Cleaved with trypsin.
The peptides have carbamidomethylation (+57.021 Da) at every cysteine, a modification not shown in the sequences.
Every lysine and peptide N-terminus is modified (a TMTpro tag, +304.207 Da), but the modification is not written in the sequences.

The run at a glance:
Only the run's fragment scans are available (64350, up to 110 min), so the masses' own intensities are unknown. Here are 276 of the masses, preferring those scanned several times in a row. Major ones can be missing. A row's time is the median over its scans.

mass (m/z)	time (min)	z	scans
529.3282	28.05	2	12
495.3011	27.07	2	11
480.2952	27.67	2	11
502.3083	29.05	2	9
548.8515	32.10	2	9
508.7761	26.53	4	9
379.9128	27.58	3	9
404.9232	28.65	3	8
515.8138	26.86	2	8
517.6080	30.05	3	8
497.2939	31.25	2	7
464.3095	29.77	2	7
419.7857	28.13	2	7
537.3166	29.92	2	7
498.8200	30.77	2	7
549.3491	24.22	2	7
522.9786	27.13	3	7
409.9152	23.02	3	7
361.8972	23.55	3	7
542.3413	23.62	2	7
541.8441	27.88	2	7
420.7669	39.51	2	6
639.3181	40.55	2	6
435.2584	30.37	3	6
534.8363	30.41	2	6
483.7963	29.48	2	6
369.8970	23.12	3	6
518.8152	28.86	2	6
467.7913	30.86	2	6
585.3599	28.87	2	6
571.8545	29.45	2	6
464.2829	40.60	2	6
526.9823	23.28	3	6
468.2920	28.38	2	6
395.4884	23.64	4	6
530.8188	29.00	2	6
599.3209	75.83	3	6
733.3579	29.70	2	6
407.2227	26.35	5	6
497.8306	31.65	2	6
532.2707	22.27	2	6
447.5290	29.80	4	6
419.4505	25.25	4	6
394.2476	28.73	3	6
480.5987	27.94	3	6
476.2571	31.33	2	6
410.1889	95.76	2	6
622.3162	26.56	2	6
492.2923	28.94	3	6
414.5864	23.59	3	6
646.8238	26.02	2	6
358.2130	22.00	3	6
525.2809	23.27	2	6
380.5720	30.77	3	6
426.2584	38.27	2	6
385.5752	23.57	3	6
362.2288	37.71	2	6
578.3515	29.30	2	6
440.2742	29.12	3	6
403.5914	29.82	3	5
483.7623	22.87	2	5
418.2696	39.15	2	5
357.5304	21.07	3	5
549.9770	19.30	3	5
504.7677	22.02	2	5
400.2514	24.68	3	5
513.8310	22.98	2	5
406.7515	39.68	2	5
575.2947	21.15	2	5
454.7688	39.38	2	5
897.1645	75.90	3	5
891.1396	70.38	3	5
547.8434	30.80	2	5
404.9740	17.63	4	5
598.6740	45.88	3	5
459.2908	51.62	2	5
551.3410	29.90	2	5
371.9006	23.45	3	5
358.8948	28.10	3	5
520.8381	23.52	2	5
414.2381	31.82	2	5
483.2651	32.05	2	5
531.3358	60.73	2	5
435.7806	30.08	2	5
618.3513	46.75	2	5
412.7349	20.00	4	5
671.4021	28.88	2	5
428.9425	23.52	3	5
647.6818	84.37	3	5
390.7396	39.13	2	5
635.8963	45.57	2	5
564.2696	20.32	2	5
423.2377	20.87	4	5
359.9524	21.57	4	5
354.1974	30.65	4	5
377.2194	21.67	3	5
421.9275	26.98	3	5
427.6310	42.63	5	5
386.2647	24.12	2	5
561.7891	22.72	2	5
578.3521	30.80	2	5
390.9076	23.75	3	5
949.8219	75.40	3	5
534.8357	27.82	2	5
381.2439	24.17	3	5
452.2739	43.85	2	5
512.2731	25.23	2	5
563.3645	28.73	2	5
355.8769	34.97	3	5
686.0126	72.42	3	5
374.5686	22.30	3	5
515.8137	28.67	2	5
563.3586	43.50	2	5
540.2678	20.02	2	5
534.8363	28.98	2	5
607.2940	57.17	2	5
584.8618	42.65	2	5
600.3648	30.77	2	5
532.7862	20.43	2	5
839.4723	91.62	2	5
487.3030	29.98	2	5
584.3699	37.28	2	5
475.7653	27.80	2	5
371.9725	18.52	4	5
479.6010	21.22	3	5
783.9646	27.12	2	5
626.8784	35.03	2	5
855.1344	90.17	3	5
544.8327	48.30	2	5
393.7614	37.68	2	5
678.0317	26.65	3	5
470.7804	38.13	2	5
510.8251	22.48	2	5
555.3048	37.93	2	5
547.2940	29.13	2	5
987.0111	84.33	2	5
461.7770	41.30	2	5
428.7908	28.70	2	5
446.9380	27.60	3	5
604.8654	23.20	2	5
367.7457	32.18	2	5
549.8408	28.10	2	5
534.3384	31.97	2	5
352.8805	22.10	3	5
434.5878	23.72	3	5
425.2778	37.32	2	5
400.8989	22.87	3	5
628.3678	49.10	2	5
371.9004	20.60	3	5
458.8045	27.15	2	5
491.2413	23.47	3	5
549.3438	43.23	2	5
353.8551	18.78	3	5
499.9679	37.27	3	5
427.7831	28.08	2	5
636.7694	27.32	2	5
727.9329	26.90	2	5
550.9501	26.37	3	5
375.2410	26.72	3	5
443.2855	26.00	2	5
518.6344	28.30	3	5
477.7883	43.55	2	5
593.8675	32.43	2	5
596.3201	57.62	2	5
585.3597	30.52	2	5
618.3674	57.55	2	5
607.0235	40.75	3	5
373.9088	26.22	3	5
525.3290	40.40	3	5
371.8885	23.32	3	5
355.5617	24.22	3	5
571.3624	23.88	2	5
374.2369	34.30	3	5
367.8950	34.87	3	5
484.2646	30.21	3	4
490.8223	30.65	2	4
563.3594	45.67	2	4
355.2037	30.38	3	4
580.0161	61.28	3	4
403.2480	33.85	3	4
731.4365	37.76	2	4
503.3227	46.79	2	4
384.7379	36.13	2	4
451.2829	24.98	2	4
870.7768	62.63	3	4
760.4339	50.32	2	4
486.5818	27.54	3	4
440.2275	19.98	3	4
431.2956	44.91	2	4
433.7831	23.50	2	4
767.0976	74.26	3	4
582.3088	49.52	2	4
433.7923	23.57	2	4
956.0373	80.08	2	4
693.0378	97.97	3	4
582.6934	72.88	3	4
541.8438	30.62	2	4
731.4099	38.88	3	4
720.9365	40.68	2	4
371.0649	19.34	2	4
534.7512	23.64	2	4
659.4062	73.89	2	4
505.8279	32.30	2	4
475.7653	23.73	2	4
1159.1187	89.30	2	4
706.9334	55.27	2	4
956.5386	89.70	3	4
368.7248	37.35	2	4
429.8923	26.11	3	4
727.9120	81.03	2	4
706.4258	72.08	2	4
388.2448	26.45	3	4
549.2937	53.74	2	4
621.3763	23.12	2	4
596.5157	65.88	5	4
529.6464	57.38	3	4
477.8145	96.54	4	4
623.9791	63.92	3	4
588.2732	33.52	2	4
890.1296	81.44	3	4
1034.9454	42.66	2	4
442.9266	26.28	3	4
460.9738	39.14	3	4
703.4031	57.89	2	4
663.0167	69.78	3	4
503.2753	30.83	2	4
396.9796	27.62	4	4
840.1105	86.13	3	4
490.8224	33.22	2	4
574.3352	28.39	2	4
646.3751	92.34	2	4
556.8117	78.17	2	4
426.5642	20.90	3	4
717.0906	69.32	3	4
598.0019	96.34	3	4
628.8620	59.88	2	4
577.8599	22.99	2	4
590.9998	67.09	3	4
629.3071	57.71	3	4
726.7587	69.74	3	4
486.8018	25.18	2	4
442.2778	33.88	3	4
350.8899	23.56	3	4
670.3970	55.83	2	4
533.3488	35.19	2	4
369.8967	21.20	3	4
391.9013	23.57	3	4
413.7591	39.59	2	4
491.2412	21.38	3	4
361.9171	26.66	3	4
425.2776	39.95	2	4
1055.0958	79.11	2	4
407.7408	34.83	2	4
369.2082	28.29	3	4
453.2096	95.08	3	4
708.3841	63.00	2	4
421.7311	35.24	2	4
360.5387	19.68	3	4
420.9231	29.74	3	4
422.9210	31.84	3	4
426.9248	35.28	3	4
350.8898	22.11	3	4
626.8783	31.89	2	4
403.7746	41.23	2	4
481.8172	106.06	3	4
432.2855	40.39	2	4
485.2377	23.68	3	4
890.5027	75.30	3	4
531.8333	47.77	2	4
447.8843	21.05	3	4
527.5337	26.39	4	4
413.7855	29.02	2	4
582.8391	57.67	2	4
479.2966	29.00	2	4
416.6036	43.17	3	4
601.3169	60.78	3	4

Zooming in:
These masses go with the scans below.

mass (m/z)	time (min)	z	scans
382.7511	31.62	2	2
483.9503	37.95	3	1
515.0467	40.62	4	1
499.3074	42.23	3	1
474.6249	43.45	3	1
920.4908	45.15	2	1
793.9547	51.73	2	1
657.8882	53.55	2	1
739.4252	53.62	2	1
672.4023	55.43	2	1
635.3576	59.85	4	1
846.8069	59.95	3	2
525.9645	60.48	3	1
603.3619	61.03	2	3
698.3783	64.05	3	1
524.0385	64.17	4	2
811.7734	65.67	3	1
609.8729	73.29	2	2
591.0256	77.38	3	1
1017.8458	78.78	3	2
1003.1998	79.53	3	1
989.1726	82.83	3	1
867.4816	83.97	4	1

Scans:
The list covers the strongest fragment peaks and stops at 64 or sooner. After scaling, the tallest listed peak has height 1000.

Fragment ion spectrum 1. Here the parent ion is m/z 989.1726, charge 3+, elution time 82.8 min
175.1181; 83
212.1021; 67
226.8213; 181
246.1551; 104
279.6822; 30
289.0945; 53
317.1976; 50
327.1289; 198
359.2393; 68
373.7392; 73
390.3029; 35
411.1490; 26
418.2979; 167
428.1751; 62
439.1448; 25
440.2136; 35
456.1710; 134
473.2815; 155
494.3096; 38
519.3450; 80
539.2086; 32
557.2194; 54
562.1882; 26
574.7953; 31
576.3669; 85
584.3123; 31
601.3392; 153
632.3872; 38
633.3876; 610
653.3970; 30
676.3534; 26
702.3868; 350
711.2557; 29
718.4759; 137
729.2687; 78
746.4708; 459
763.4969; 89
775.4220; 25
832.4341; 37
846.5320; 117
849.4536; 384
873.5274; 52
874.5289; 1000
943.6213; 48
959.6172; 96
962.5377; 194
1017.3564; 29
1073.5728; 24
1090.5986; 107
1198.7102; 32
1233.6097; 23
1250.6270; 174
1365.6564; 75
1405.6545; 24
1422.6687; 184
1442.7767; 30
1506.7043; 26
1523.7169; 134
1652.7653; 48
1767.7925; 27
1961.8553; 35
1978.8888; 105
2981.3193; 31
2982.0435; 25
Assigned peaks:
y1: 175.1181
internal PN: 212.1021
y2: 246.1551
internal CQ: 289.0945
internal PND: 327.1289
y3: 359.2393
a1: 390.3029
b1: 418.2979
internal LPND: 440.2136
internal PNDE: 456.1710
y4: 473.2815
b2: 519.3450
internal PNDET: 557.2194
b3: 576.3669
y5-NH3: 584.3123
y5: 601.3392
b4: 633.3876
y6: 702.3868
a5: 718.4759
b5: 746.4708
y7-NH3: 832.4341
a6: 846.5320
y7: 849.4536
b6: 874.5289
y8: 962.5377
y9-NH3: 1073.5728
y9: 1090.5986
b9: 1198.7102
y10-NH3: 1233.6097
y10: 1250.6270
y11: 1365.6564
y12-NH3: 1405.6545
y12: 1422.6687
b11: 1442.7767
y13-NH3: 1506.7043
y13: 1523.7169
y14: 1652.7653
y15: 1767.7925
y17-NH3: 1961.8553
y17: 1978.8888
Assignment: LTGGLQLPNDETGDCQLFTQNLAR - very strong

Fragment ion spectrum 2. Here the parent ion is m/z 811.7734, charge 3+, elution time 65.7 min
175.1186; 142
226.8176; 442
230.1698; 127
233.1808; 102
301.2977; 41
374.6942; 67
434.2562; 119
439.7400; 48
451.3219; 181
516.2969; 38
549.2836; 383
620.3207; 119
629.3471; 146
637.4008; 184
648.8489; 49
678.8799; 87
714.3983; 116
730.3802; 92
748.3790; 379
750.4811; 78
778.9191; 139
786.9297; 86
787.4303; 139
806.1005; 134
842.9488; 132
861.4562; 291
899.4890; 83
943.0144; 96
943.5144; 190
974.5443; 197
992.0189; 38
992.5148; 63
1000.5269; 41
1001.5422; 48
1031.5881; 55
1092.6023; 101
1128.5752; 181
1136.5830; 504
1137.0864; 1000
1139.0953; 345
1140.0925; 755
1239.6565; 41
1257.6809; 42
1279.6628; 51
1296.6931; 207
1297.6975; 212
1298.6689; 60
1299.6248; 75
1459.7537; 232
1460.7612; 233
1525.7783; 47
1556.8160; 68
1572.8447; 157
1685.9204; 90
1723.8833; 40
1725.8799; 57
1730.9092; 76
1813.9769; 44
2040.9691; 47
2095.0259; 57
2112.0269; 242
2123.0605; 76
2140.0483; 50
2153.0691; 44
Assigned peaks:
y1: 175.1186
b1: 434.2562
b2: 549.2836
b3: 620.3207
y8(2+): 648.8489
y9(2+): 730.3802
b4: 748.3790
y10(2+): 786.9297
y10(2+) iso1: 787.4303
precursor-NH3(3+): 806.1005
b5: 861.4562
y13(2+): 943.0144
y13(2+) iso1: 943.5144
b6: 974.5443
y14-NH3(2+): 992.0189
y14-NH3(2+) iso1: 992.5148
y14(2+): 1000.5269
b12(2+): 1001.5422
y6: 1092.6023
y7: 1239.6565
y8-NH3: 1279.6628
y8: 1296.6931
y8 iso1: 1297.6975
y9: 1459.7537
y9 iso1: 1460.7612
y10: 1572.8447
y11: 1685.9204
y12: 1813.9769
Assignment: EDAQLLYGFNNKQER - very strong

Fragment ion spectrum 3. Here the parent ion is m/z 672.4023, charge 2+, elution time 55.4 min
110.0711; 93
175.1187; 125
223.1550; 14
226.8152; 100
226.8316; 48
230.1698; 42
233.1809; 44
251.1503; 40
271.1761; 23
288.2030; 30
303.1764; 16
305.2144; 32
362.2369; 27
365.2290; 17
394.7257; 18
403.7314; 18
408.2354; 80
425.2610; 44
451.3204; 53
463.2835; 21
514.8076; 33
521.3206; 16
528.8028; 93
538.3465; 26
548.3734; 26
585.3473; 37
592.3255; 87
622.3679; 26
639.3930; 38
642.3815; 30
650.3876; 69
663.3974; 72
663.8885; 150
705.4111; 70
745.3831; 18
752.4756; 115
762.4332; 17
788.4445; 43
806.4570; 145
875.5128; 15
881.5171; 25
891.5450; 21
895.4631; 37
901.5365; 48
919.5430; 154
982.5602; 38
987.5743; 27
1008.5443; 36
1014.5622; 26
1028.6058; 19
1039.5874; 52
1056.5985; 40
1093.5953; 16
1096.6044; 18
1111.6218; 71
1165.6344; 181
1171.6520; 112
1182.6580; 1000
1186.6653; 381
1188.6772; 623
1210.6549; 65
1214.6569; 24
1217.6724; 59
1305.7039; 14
Assigned peaks:
H immonium: 110.0711
y1: 175.1187
y2-NH3: 271.1761
y2: 288.2030
tag ion: 305.2144
b1: 362.2369
y3-NH3: 408.2354
y3: 425.2610
b2: 463.2835
y4-NH3: 521.3206
b7(2+): 528.8028
y4: 538.3465
b8(2+): 585.3473
b3: 592.3255
y5-NH3: 622.3679
y5: 639.3930
precursor-H2O(2+): 663.3974
precursor-NH3(2+): 663.8885
b4: 705.4111
y6: 752.4756
b5-H2O: 788.4445
b5: 806.4570
y7: 881.5171
a6: 891.5450
b6-H2O: 901.5365
b6: 919.5430
y8: 982.5602
a7: 1028.6058
b7: 1056.5985
Assignment: GTEITLHLR - very strong

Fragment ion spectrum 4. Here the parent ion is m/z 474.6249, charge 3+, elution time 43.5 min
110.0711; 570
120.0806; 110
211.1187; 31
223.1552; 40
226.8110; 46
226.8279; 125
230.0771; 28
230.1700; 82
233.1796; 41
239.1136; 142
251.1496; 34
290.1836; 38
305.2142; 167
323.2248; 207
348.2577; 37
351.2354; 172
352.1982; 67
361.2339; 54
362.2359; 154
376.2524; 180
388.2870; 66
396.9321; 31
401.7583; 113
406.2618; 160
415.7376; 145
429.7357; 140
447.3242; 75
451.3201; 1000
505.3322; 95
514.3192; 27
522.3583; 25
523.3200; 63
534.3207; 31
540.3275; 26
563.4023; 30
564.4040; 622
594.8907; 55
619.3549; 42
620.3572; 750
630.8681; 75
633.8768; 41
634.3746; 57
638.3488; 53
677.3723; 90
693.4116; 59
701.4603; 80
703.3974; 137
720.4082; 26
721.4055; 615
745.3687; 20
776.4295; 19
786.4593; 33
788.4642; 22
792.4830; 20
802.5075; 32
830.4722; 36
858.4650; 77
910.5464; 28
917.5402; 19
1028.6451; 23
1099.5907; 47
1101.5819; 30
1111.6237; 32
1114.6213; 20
Assigned peaks:
H immonium: 110.0711
internal TH-CO: 211.1187
internal HI-CO: 223.1552
internal TH: 239.1136
internal HI: 251.1496
tag ion: 305.2142
y3(2+): 351.2354
internal THI: 352.1982
y4(2+): 401.7583
b1: 406.2618
b5(2+): 429.7357
y1: 451.3201
b2: 505.3322
y2: 564.4040
b3: 620.3572
a4: 693.4116
y3: 701.4603
b4-H2O: 703.3974
b4: 721.4055
y4: 802.5075
a5: 830.4722
b5: 858.4650
y5: 917.5402
Assignment: TVDTHIK - very strong

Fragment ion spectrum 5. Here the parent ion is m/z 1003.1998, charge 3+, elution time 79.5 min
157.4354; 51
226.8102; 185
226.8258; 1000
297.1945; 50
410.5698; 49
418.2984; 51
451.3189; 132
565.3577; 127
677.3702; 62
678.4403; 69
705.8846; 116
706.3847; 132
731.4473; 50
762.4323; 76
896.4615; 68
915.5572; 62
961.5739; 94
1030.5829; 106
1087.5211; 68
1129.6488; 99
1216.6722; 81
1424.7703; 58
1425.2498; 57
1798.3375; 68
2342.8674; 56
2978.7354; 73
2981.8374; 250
Assigned peaks:
b1: 418.2984
y1: 451.3189
y2: 565.3577
b10(2+): 677.3702
y3: 678.4403
b11(2+): 705.8846
b11(2+) iso1: 706.3847
b12(2+): 762.4323
y13(2+): 896.4615
b6: 915.5572
b7: 1030.5829
b8: 1129.6488
b9: 1216.6722
Assignment: LQQAGIDVSHGLMMSEAEQLNK - very strong

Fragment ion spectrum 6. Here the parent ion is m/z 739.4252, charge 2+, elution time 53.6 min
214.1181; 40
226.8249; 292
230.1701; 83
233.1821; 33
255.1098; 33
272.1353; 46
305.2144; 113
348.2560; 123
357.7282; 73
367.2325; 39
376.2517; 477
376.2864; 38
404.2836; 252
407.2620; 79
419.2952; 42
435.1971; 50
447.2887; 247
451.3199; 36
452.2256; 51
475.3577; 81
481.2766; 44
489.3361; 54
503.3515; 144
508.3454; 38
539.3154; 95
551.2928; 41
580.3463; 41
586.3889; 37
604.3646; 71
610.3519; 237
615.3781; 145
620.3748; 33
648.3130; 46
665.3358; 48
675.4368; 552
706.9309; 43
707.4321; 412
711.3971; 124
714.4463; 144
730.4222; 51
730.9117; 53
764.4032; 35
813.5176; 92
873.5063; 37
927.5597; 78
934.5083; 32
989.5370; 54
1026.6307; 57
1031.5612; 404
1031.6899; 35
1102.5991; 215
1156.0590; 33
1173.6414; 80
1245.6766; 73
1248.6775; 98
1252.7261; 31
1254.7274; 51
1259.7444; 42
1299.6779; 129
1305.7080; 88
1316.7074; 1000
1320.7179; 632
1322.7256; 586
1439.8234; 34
Assigned peaks:
y2-NH3: 272.1353
tag ion: 305.2144
a1: 348.2560
internal PAVV: 367.2325
b1: 376.2517
a2: 419.2952
y3-NH3: 435.1971
b2: 447.2887
y3: 452.2256
internal PAVVN: 481.2766
y4: 551.2928
internal PAVVNV: 580.3463
b4: 615.3781
y5-NH3: 648.3130
y5: 665.3358
b5: 714.4463
precursor-H2O(2+): 730.4222
precursor-NH3(2+): 730.9117
y6: 764.4032
b6: 813.5176
b7: 927.5597
y8: 934.5083
b8: 1026.6307
y9: 1031.5612
y10: 1102.5991
Assignment: AAPAVVNVYNR - very strong

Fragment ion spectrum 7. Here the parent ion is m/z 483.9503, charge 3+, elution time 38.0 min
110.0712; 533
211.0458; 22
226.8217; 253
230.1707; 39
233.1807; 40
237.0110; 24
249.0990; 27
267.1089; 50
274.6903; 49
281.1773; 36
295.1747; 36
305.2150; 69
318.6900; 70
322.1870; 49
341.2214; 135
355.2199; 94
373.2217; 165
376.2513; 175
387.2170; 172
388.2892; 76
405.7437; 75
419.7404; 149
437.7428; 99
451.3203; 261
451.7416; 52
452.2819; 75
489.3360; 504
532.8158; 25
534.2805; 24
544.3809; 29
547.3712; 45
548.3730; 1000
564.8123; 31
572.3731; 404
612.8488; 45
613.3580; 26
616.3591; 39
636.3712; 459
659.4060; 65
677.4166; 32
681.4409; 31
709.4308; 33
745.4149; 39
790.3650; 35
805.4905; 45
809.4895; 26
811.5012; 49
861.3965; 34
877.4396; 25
Assigned peaks:
H immonium: 110.0712
internal HE-H2O: 249.0990
internal HE: 267.1089
y2(2+): 274.6903
tag ion: 305.2150
b1: 376.2513
b4(2+): 387.2170
y1: 451.3203
b5(2+): 451.7416
b2: 489.3360
y2: 548.3730
b3-CH4SO: 572.3731
b3: 636.3712
y3-H2O: 659.4060
y3: 677.4166
b4-CH4SO: 709.4308
Assignment: ALM[+15.9949]HEPK - very strong

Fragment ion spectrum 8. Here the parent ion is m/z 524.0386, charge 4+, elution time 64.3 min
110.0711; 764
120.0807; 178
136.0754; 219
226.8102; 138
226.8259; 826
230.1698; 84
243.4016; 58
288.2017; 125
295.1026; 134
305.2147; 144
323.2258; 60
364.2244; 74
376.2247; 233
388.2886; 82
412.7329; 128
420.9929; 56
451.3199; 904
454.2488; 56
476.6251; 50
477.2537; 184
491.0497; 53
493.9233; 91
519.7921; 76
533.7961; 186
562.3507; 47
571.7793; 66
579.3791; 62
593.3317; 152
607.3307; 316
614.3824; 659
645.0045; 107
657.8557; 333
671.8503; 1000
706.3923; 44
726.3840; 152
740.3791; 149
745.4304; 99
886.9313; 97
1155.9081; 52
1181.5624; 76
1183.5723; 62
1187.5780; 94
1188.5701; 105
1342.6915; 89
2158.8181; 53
Assigned peaks:
H immonium: 110.0711
F immonium: 120.0807
Y immonium: 136.0754
tag ion: 305.2147
y3(2+): 376.2247
b4(2+): 412.7329
y1: 451.3199
b5(2+): 477.2537
b9(3+): 493.9233
b6(2+): 533.7961
b7(2+): 607.3307
y2: 614.3824
b8(2+): 671.8503
b9(2+): 740.3791
b8: 1342.6915
Assignment: TFRDELFEHYK - very strong

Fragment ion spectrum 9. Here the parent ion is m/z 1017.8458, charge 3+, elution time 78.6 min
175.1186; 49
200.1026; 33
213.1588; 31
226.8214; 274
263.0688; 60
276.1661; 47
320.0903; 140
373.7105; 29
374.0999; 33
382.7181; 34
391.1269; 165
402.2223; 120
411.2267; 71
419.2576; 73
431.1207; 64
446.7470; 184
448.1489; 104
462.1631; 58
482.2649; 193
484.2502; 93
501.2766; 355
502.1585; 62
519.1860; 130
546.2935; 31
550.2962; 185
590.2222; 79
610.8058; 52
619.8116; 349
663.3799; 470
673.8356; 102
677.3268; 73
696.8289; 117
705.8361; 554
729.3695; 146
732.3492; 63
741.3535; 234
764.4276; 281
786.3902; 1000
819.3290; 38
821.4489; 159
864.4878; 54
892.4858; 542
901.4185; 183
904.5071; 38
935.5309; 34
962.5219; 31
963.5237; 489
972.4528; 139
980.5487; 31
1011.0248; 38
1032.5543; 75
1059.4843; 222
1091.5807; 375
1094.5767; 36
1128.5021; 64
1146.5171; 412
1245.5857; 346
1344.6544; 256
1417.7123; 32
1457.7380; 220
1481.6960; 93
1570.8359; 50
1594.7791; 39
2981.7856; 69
Assigned peaks:
y1: 175.1186
internal AQ: 200.1026
internal LV: 213.1588
internal M[+15.9949]D: 263.0688
y2: 276.1661
internal M[+15.9949]DG: 320.0903
internal QM[+15.9949]D: 391.1269
b1: 419.2576
internal QM[+15.9949]DG: 448.1489
internal AQM[+15.9949]D: 462.1631
y4-NH3: 484.2502
y4: 501.2766
b2: 550.2962
b3: 663.3799
y6: 729.3695
b4: 764.4276
y7: 786.3902
b5: 821.4489
a6: 864.4878
b6: 892.4858
y8: 901.4185
a7: 935.5309
b7: 963.5237
y9: 972.4528
y10: 1059.4843
b8: 1091.5807
y11-H2O: 1128.5021
y11: 1146.5171
y12: 1245.5857
y13: 1344.6544
y14: 1457.7380
b12: 1481.6960
b13: 1594.7791
Assignment: NMITGAAQM[+15.9949]DGAILVVSSADGPMPQTR - very strong

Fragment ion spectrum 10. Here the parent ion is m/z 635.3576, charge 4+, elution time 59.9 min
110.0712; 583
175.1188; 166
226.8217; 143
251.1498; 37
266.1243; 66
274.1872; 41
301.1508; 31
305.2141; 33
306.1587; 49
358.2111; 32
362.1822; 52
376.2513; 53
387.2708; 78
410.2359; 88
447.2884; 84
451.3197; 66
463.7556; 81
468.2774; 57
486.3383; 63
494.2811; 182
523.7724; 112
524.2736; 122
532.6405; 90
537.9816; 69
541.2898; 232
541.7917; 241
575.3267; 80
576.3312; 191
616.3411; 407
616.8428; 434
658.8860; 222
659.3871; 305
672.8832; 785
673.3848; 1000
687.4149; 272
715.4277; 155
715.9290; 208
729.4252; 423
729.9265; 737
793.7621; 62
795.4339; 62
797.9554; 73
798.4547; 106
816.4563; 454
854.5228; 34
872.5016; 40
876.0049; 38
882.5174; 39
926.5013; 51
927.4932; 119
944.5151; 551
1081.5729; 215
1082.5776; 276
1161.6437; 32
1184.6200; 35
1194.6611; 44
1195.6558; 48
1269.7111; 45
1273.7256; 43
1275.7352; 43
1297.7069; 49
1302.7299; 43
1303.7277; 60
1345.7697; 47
Assigned peaks:
H immonium: 110.0712
y1: 175.1188
internal IH: 251.1498
internal HQ: 266.1243
y2: 274.1872
internal SNV: 301.1508
tag ion: 305.2141
internal PFL: 358.2111
b1: 376.2513
y3: 387.2708
b5(2+): 410.2359
b2: 447.2884
y8-H2O(2+): 463.7556
y4: 486.3383
b7(2+): 494.2811
y9(2+): 541.2898
y9(2+) iso1: 541.7917
b3: 576.3312
b9(2+): 616.3411
b9(2+) iso1: 616.8428
b10(2+): 672.8832
b10(2+) iso1: 673.3848
y6: 687.4149
b11(2+): 729.4252
b11(2+) iso1: 729.9265
b12(2+): 797.9554
b12(2+) iso1: 798.4547
y7: 816.4563
b14(2+): 926.5013
y8-NH3: 927.4932
y8: 944.5151
y9: 1081.5729
y9 iso1: 1082.5776
y10: 1194.6611
y10 iso1: 1195.6558
precursor(2+): 1269.7111
Assignment: AAESRPAPFLIHQESNVIVR - very strong

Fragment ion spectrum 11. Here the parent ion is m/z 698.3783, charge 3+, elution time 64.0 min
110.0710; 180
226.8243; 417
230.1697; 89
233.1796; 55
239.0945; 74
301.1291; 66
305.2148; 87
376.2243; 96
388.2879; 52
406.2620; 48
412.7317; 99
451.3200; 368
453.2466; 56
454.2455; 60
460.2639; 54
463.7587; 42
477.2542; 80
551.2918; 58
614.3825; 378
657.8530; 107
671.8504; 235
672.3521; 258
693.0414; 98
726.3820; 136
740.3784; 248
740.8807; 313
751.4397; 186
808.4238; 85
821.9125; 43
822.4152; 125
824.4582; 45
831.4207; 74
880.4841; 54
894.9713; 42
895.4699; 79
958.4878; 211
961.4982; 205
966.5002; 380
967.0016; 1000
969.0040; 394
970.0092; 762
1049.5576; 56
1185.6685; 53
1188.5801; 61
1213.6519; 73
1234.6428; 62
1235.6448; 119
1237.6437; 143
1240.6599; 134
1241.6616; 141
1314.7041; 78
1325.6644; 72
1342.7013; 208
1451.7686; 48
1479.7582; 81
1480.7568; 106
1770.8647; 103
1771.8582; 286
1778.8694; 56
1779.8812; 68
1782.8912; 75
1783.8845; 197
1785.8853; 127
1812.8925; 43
The same neutral mass as scan 8, at another charge and at about the same time. Shared peaks include scan 8's b4(2+), b5(2+), b8, b8(2+), b9(2+), y1, y2 and y3(2+).
Assigned peaks:
H immonium: 110.0710
tag ion: 305.2148
y3(2+): 376.2243
b1: 406.2620
b4(2+): 412.7317
y1: 451.3200
b5(2+): 477.2542
y2: 614.3825
b8(2+): 671.8504
b8(2+) iso1: 672.3521
b9(2+): 740.3784
b9(2+) iso1: 740.8807
y3: 751.4397
b10(2+): 821.9125
b4: 824.4582
y4: 880.4841
b6-NH3: 1049.5576
b7: 1213.6519
a8: 1314.7041
b8-NH3: 1325.6644
b8: 1342.7013
a9: 1451.7686
b9: 1479.7582
b9 iso1: 1480.7568
Assignment: TFRDELFEHYK - very strong

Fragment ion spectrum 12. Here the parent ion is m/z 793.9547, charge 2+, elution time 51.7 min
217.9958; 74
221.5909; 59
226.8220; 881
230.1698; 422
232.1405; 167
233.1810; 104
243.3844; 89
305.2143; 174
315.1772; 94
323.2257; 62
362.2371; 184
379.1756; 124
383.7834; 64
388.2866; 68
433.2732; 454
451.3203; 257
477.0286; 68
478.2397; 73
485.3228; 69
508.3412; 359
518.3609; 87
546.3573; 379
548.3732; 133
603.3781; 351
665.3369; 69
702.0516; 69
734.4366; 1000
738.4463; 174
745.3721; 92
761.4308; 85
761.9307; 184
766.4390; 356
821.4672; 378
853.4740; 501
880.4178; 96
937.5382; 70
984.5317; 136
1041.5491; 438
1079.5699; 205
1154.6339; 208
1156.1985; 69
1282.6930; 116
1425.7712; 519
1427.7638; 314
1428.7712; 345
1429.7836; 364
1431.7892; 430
Assigned peaks:
tag ion: 305.2143
b1: 362.2371
b2: 433.2732
y1: 451.3203
y2: 508.3412
a3: 518.3609
b3: 546.3573
b4: 603.3781
y4: 734.4366
a5: 738.4463
b5: 766.4390
y5: 821.4672
b6: 853.4740
y6: 984.5317
y7: 1041.5491
b8: 1079.5699
y8: 1154.6339
Assignment: GAIGYSPEGK - very strong

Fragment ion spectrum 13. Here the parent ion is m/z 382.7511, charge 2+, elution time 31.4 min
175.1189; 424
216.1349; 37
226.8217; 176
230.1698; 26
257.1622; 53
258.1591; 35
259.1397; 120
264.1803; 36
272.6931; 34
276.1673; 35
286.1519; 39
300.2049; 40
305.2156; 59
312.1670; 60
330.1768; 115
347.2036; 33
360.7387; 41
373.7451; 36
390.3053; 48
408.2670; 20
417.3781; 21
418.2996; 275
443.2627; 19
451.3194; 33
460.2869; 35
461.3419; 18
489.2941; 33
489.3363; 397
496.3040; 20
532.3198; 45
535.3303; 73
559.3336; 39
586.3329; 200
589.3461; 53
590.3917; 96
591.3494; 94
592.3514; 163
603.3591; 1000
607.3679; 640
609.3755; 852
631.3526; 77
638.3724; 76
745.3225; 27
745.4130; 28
Assigned peaks: none made
Assignment: none found

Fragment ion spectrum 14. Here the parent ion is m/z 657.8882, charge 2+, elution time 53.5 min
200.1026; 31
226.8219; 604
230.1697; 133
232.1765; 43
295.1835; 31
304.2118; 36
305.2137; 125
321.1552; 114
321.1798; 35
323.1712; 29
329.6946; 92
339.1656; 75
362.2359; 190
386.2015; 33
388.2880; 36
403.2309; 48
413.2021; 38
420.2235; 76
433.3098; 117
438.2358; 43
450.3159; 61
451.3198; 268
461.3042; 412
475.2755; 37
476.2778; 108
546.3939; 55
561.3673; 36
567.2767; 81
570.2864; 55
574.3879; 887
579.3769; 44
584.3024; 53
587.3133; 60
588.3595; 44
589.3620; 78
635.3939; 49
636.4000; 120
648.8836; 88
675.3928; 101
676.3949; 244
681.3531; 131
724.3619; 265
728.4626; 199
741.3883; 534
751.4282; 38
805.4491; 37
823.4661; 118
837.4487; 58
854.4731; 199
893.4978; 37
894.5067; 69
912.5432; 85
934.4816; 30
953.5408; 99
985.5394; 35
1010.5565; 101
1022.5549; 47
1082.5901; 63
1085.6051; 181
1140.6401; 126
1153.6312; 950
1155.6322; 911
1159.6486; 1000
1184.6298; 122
Assigned peaks:
tag ion: 305.2137
internal PGPS: 339.1656
b1: 362.2359
y3-NH3: 386.2015
y3: 403.2309
internal PSVE: 413.2021
a2: 433.3098
internal PGPSV: 438.2358
b2: 461.3042
a3: 546.3939
internal PGPSVE: 567.2767
y5-NH3: 570.2864
b3: 574.3879
y5: 587.3133
precursor-H2O(2+): 648.8836
y7-NH3: 724.3619
b5: 728.4626
y7: 741.3883
y8-NH3: 837.4487
y8: 854.4731
b7: 912.5432
y9: 953.5408
Assignment: GVLPGPSVER - very strong

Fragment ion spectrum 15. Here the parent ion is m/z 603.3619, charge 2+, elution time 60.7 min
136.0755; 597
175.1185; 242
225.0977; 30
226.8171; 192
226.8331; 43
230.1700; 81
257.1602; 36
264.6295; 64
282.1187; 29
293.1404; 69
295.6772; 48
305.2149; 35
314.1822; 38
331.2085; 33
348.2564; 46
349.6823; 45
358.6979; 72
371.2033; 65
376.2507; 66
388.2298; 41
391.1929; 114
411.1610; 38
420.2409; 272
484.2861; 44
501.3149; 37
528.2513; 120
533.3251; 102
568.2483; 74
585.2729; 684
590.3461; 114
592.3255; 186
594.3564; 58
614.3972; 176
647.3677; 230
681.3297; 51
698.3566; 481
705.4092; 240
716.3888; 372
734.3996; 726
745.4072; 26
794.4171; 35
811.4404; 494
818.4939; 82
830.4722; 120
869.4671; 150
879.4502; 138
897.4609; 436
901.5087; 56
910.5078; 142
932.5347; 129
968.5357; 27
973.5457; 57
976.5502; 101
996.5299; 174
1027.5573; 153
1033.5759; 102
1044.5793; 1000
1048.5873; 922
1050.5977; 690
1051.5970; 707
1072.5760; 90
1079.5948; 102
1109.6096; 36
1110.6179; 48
Assigned peaks:
y1: 175.1185
y2-NH3: 257.1602
tag ion: 305.2149
y3-NH3: 314.1822
y3: 331.2085
a1: 348.2564
y4-NH3: 371.2033
b1: 376.2507
y4: 388.2298
y5-NH3: 484.2861
y5: 501.3149
b3: 592.3255
precursor-H2O(2+): 594.3564
y6: 614.3972
b4: 705.4092
b5: 818.4939
y8: 830.4722
b7: 932.5347
Assignment: ASELLGGVR - strong
Probable second peptide in the scan: DLGGSYVLIGHSER (3+, m/z 602.99): y3 391.1929, y4 528.2513, b2 533.3251, y5 585.2729, b3 590.3461, b4 647.3677, y6 698.3566, b5 734.3996, y7 811.4404, b6 897.4609, y8 910.5078, b7 996.5299, b8 1109.6096

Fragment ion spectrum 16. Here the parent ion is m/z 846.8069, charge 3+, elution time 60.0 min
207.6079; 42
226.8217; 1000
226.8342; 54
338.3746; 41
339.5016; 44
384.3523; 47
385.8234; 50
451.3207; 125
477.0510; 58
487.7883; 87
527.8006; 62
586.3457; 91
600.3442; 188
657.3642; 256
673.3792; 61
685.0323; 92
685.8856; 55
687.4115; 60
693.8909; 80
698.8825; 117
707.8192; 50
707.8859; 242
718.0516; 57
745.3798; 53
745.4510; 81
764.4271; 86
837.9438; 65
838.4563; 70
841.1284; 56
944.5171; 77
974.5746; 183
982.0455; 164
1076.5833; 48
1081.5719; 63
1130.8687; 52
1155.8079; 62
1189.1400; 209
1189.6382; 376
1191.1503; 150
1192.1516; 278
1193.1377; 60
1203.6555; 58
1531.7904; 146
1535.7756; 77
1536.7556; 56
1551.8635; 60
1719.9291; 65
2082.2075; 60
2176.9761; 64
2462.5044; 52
The same neutral mass as scan 10, in a different charge state and at about the same time. Shared peaks include that scan's y6, y8 and y9.
Assigned peaks:
y6: 687.4115
precursor-NH3(3+): 841.1284
y8: 944.5171
y17(2+): 982.0455
b17(2+): 1076.5833
y9: 1081.5719
y13: 1551.8635
y15: 1719.9291
Assignment: AAESRPAPFLIHQESNVIVR - strong

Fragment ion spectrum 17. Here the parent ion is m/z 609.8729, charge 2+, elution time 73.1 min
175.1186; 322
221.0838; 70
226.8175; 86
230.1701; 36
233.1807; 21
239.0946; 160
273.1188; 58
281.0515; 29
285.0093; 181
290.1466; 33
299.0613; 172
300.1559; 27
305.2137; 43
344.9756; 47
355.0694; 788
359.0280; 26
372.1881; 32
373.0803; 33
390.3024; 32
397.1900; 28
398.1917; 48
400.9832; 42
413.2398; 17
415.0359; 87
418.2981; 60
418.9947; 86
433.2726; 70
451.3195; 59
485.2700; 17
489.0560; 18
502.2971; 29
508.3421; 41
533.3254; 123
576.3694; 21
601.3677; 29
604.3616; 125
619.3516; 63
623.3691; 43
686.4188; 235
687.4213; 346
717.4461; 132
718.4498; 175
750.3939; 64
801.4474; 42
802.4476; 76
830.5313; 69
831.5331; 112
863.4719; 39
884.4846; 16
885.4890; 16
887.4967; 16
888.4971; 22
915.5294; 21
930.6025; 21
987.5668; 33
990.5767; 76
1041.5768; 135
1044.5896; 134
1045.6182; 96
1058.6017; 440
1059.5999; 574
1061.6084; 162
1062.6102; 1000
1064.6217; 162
Assigned peaks:
y1: 175.1186
y2-NH3: 273.1188
y2: 290.1466
tag ion: 305.2137
y3-NH3: 372.1881
a1: 390.3024
b1: 418.2981
y4-NH3: 485.2700
y4: 502.2971
b2: 533.3254
a3: 576.3694
b3: 604.3616
y6: 686.4188
b4: 717.4461
y7: 801.4474
b5: 830.5313
Assignment: IDAILVDR - very strong

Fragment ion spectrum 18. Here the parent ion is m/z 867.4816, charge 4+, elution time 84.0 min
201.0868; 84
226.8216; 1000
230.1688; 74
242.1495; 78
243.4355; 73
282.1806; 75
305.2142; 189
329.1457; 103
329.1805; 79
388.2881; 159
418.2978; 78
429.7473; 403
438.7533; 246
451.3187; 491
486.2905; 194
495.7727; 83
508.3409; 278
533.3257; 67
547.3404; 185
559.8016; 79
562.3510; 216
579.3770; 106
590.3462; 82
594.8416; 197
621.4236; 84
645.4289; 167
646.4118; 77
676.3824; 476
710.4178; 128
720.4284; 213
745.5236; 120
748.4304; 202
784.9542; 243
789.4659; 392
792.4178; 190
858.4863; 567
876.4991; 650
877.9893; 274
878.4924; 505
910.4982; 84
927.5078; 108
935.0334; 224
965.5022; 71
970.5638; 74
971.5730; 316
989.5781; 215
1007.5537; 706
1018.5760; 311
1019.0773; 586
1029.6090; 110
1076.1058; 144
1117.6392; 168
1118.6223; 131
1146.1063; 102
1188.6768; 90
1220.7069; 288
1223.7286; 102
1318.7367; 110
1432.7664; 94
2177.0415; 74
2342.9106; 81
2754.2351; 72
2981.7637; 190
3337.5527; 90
Assigned peaks:
internal AE: 201.0868
internal IQ: 242.1495
internal PAI: 282.1806
tag ion: 305.2142
internal QAE: 329.1457
internal SIQ: 329.1805
b1: 418.2978
y1: 451.3187
b2: 547.3404
y2-NH3: 562.3510
y2: 579.3770
b3: 676.3824
y3: 710.4178
y7(2+): 720.4284
internal WEK: 748.4304
y8(2+): 784.9542
b4: 789.4659
b5-H2O: 858.4863
b5: 876.4991
y9(2+): 877.9893
y9(2+) iso1: 878.4924
y5: 910.4982
b6-H2O: 971.5730
b6: 989.5781
y6: 1007.5537
y12(2+): 1018.5760
y12(2+) iso1: 1019.0773
internal PAIWEK: 1029.6090
b7: 1117.6392
b8: 1188.6768
Assignment: LEEISIQAENPAIWEKPAEMQK - very strong

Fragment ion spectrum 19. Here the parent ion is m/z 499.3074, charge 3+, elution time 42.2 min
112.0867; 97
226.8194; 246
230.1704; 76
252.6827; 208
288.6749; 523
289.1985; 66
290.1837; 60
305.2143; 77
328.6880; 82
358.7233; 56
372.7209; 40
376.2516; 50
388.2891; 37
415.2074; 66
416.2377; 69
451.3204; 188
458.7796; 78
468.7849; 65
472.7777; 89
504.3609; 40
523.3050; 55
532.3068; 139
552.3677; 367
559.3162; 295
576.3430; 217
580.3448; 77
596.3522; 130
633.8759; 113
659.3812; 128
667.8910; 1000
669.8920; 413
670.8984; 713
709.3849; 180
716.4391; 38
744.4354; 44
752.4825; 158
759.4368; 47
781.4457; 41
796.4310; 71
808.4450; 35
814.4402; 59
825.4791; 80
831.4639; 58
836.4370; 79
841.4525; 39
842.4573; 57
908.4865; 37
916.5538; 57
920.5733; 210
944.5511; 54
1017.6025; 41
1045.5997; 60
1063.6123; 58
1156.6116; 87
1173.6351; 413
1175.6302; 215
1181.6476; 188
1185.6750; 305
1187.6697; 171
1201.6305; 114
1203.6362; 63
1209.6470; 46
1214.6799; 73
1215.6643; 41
Assigned peaks:
R-NH3 immonium: 112.0867
b2(2+): 288.6749
tag ion: 305.2143
b3-NH3(2+): 328.6880
b4(2+): 372.7209
b5(2+): 416.2377
y1: 451.3204
b6(2+): 472.7777
b7(2+): 523.3050
y2: 552.3677
b2-NH3: 559.3162
b2: 576.3430
a4: 716.4391
b4: 744.4354
y4: 752.4825
b5-NH3: 814.4402
b5: 831.4639
a6: 916.5538
y6: 920.5733
b6: 944.5511
y7-H2O: 1017.6025
b7: 1045.5997
Assignment: RDPASLTK - very strong

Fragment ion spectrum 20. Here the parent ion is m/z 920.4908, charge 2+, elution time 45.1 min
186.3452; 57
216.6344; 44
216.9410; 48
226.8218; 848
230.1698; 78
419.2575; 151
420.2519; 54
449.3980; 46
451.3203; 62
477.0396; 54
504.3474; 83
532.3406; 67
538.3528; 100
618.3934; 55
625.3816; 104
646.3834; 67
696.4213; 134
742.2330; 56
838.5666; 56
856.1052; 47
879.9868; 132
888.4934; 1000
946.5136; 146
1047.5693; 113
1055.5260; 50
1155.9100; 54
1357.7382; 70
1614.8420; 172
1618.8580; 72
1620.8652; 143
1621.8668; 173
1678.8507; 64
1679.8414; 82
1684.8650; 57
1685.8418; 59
Assigned peaks:
b1: 419.2575
y1: 451.3203
a2: 504.3474
b2: 532.3406
y2: 538.3528
a3: 618.3934
y3: 625.3816
b3: 646.3834
y4: 696.4213
precursor-CH4SO(2+): 888.4934
y6: 946.5136
y7: 1047.5693
Assignment: NINM[+15.9949]TSYASSK - very strong

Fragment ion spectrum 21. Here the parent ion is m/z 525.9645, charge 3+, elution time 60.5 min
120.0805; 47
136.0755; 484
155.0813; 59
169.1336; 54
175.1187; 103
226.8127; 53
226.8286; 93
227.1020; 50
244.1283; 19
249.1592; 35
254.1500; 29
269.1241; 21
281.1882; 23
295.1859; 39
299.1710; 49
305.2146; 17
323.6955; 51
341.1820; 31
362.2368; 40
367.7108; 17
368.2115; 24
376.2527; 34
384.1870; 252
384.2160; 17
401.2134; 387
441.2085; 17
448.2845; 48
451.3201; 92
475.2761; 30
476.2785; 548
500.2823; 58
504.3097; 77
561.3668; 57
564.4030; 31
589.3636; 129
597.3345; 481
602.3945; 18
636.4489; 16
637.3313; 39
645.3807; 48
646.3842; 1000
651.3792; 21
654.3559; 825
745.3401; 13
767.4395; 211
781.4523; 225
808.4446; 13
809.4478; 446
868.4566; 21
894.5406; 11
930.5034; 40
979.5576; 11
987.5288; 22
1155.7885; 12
Assigned peaks:
Y immonium: 136.0755
internal GP: 155.0813
y1: 175.1187
internal PE: 227.1020
internal GPV: 254.1500
y5(2+): 299.1710
tag ion: 305.2146
b1: 362.2368
y3-NH3: 384.1870
y3: 401.2134
a2: 448.2845
b2: 476.2785
y4: 500.2823
a3: 561.3668
b3: 589.3636
y5: 597.3345
y6-NH3: 637.3313
b4: 646.3842
y6: 654.3559
y7: 767.4395
a5: 781.4523
b5: 809.4478
y8: 930.5034
b7: 979.5576
y9: 987.5288
Assignment: GNIGYIGPVPER - very strong

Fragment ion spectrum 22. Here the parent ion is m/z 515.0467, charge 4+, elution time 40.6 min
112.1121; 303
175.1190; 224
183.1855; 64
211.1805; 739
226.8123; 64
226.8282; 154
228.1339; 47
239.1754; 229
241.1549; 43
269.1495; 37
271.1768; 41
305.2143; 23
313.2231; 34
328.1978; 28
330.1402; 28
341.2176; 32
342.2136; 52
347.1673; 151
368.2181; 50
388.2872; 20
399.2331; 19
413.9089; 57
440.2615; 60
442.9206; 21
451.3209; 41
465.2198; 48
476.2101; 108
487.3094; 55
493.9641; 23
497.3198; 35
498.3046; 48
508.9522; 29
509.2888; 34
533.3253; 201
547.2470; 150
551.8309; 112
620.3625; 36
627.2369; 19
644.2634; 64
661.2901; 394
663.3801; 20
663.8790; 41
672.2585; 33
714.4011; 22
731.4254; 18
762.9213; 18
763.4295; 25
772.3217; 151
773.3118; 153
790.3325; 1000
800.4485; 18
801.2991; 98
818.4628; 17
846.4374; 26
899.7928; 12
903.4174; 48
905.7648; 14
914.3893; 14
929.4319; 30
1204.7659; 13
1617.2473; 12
Assigned peaks:
y1: 175.1190
tag ion: 305.2143
y7(3+): 368.2181
y8(3+): 413.9089
y4: 440.2615
y9(3+): 442.9206
y6(2+): 487.3094
y11(3+): 508.9522
y11(3+) iso1: 509.2888
b2: 533.3253
y7(2+): 551.8309
y8(2+): 620.3625
y9(2+): 663.8790
y10(2+): 714.4011
b4: 731.4254
y11(2+): 762.9213
y11(2+) iso1: 763.4295
b5-H2O: 800.4485
b5: 818.4628
Assignment: LDPTSHETKPPAR - very strong

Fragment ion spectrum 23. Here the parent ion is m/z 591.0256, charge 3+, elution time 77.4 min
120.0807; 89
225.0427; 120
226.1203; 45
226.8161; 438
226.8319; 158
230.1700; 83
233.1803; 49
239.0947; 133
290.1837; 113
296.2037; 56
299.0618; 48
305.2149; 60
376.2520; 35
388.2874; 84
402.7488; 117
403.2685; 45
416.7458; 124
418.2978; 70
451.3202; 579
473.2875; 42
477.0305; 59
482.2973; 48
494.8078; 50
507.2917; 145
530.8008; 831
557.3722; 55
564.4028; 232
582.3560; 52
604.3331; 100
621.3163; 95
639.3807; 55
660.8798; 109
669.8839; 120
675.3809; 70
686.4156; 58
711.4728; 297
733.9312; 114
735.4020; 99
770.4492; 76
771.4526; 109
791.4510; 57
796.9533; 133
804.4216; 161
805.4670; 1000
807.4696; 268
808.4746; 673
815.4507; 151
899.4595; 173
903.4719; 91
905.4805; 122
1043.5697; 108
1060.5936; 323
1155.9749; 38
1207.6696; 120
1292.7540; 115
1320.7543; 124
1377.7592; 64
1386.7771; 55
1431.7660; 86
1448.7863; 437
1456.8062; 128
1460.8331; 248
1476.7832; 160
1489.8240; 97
Assigned peaks:
F immonium: 120.0807
tag ion: 305.2149
b4(2+): 416.7458
b1: 418.2978
y1: 451.3202
b5(2+): 473.2875
b6(2+): 530.8008
b2-NH3: 557.3722
y2: 564.4028
b7(2+): 604.3331
b8(2+): 660.8798
b3-NH3: 686.4156
y3: 711.4728
b4-NH3: 815.4507
b6-NH3: 1043.5697
b6: 1060.5936
b7: 1207.6696
a8: 1292.7540
b8: 1320.7543
Assignment: LREELDFLK - very strong

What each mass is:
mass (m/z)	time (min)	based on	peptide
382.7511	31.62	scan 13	not assigned
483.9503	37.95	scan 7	ALM[+15.9949]HEPK
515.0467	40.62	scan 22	LDPTSHETKPPAR
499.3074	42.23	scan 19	RDPASLTK
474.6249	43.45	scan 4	TVDTHIK
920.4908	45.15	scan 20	NINM[+15.9949]TSYASSK
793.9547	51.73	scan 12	GAIGYSPEGK
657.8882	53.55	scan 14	GVLPGPSVER
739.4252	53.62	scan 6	AAPAVVNVYNR
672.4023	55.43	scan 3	GTEITLHLR
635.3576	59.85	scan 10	AAESRPAPFLIHQESNVIVR
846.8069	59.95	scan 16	AAESRPAPFLIHQESNVIVR
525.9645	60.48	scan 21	GNIGYIGPVPER
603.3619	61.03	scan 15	ASELLGGVR
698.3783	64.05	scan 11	TFRDELFEHYK
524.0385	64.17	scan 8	TFRDELFEHYK
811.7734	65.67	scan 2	EDAQLLYGFNNKQER
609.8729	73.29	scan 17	IDAILVDR
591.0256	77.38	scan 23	LREELDFLK
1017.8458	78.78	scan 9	NMITGAAQM[+15.9949]DGAILVVSSADGPMPQTR
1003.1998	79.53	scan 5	LQQAGIDVSHGLMMSEAEQLNK
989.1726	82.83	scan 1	LTGGLQLPNDETGDCQLFTQNLAR
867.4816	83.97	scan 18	LEEISIQAENPAIWEKPAEMQK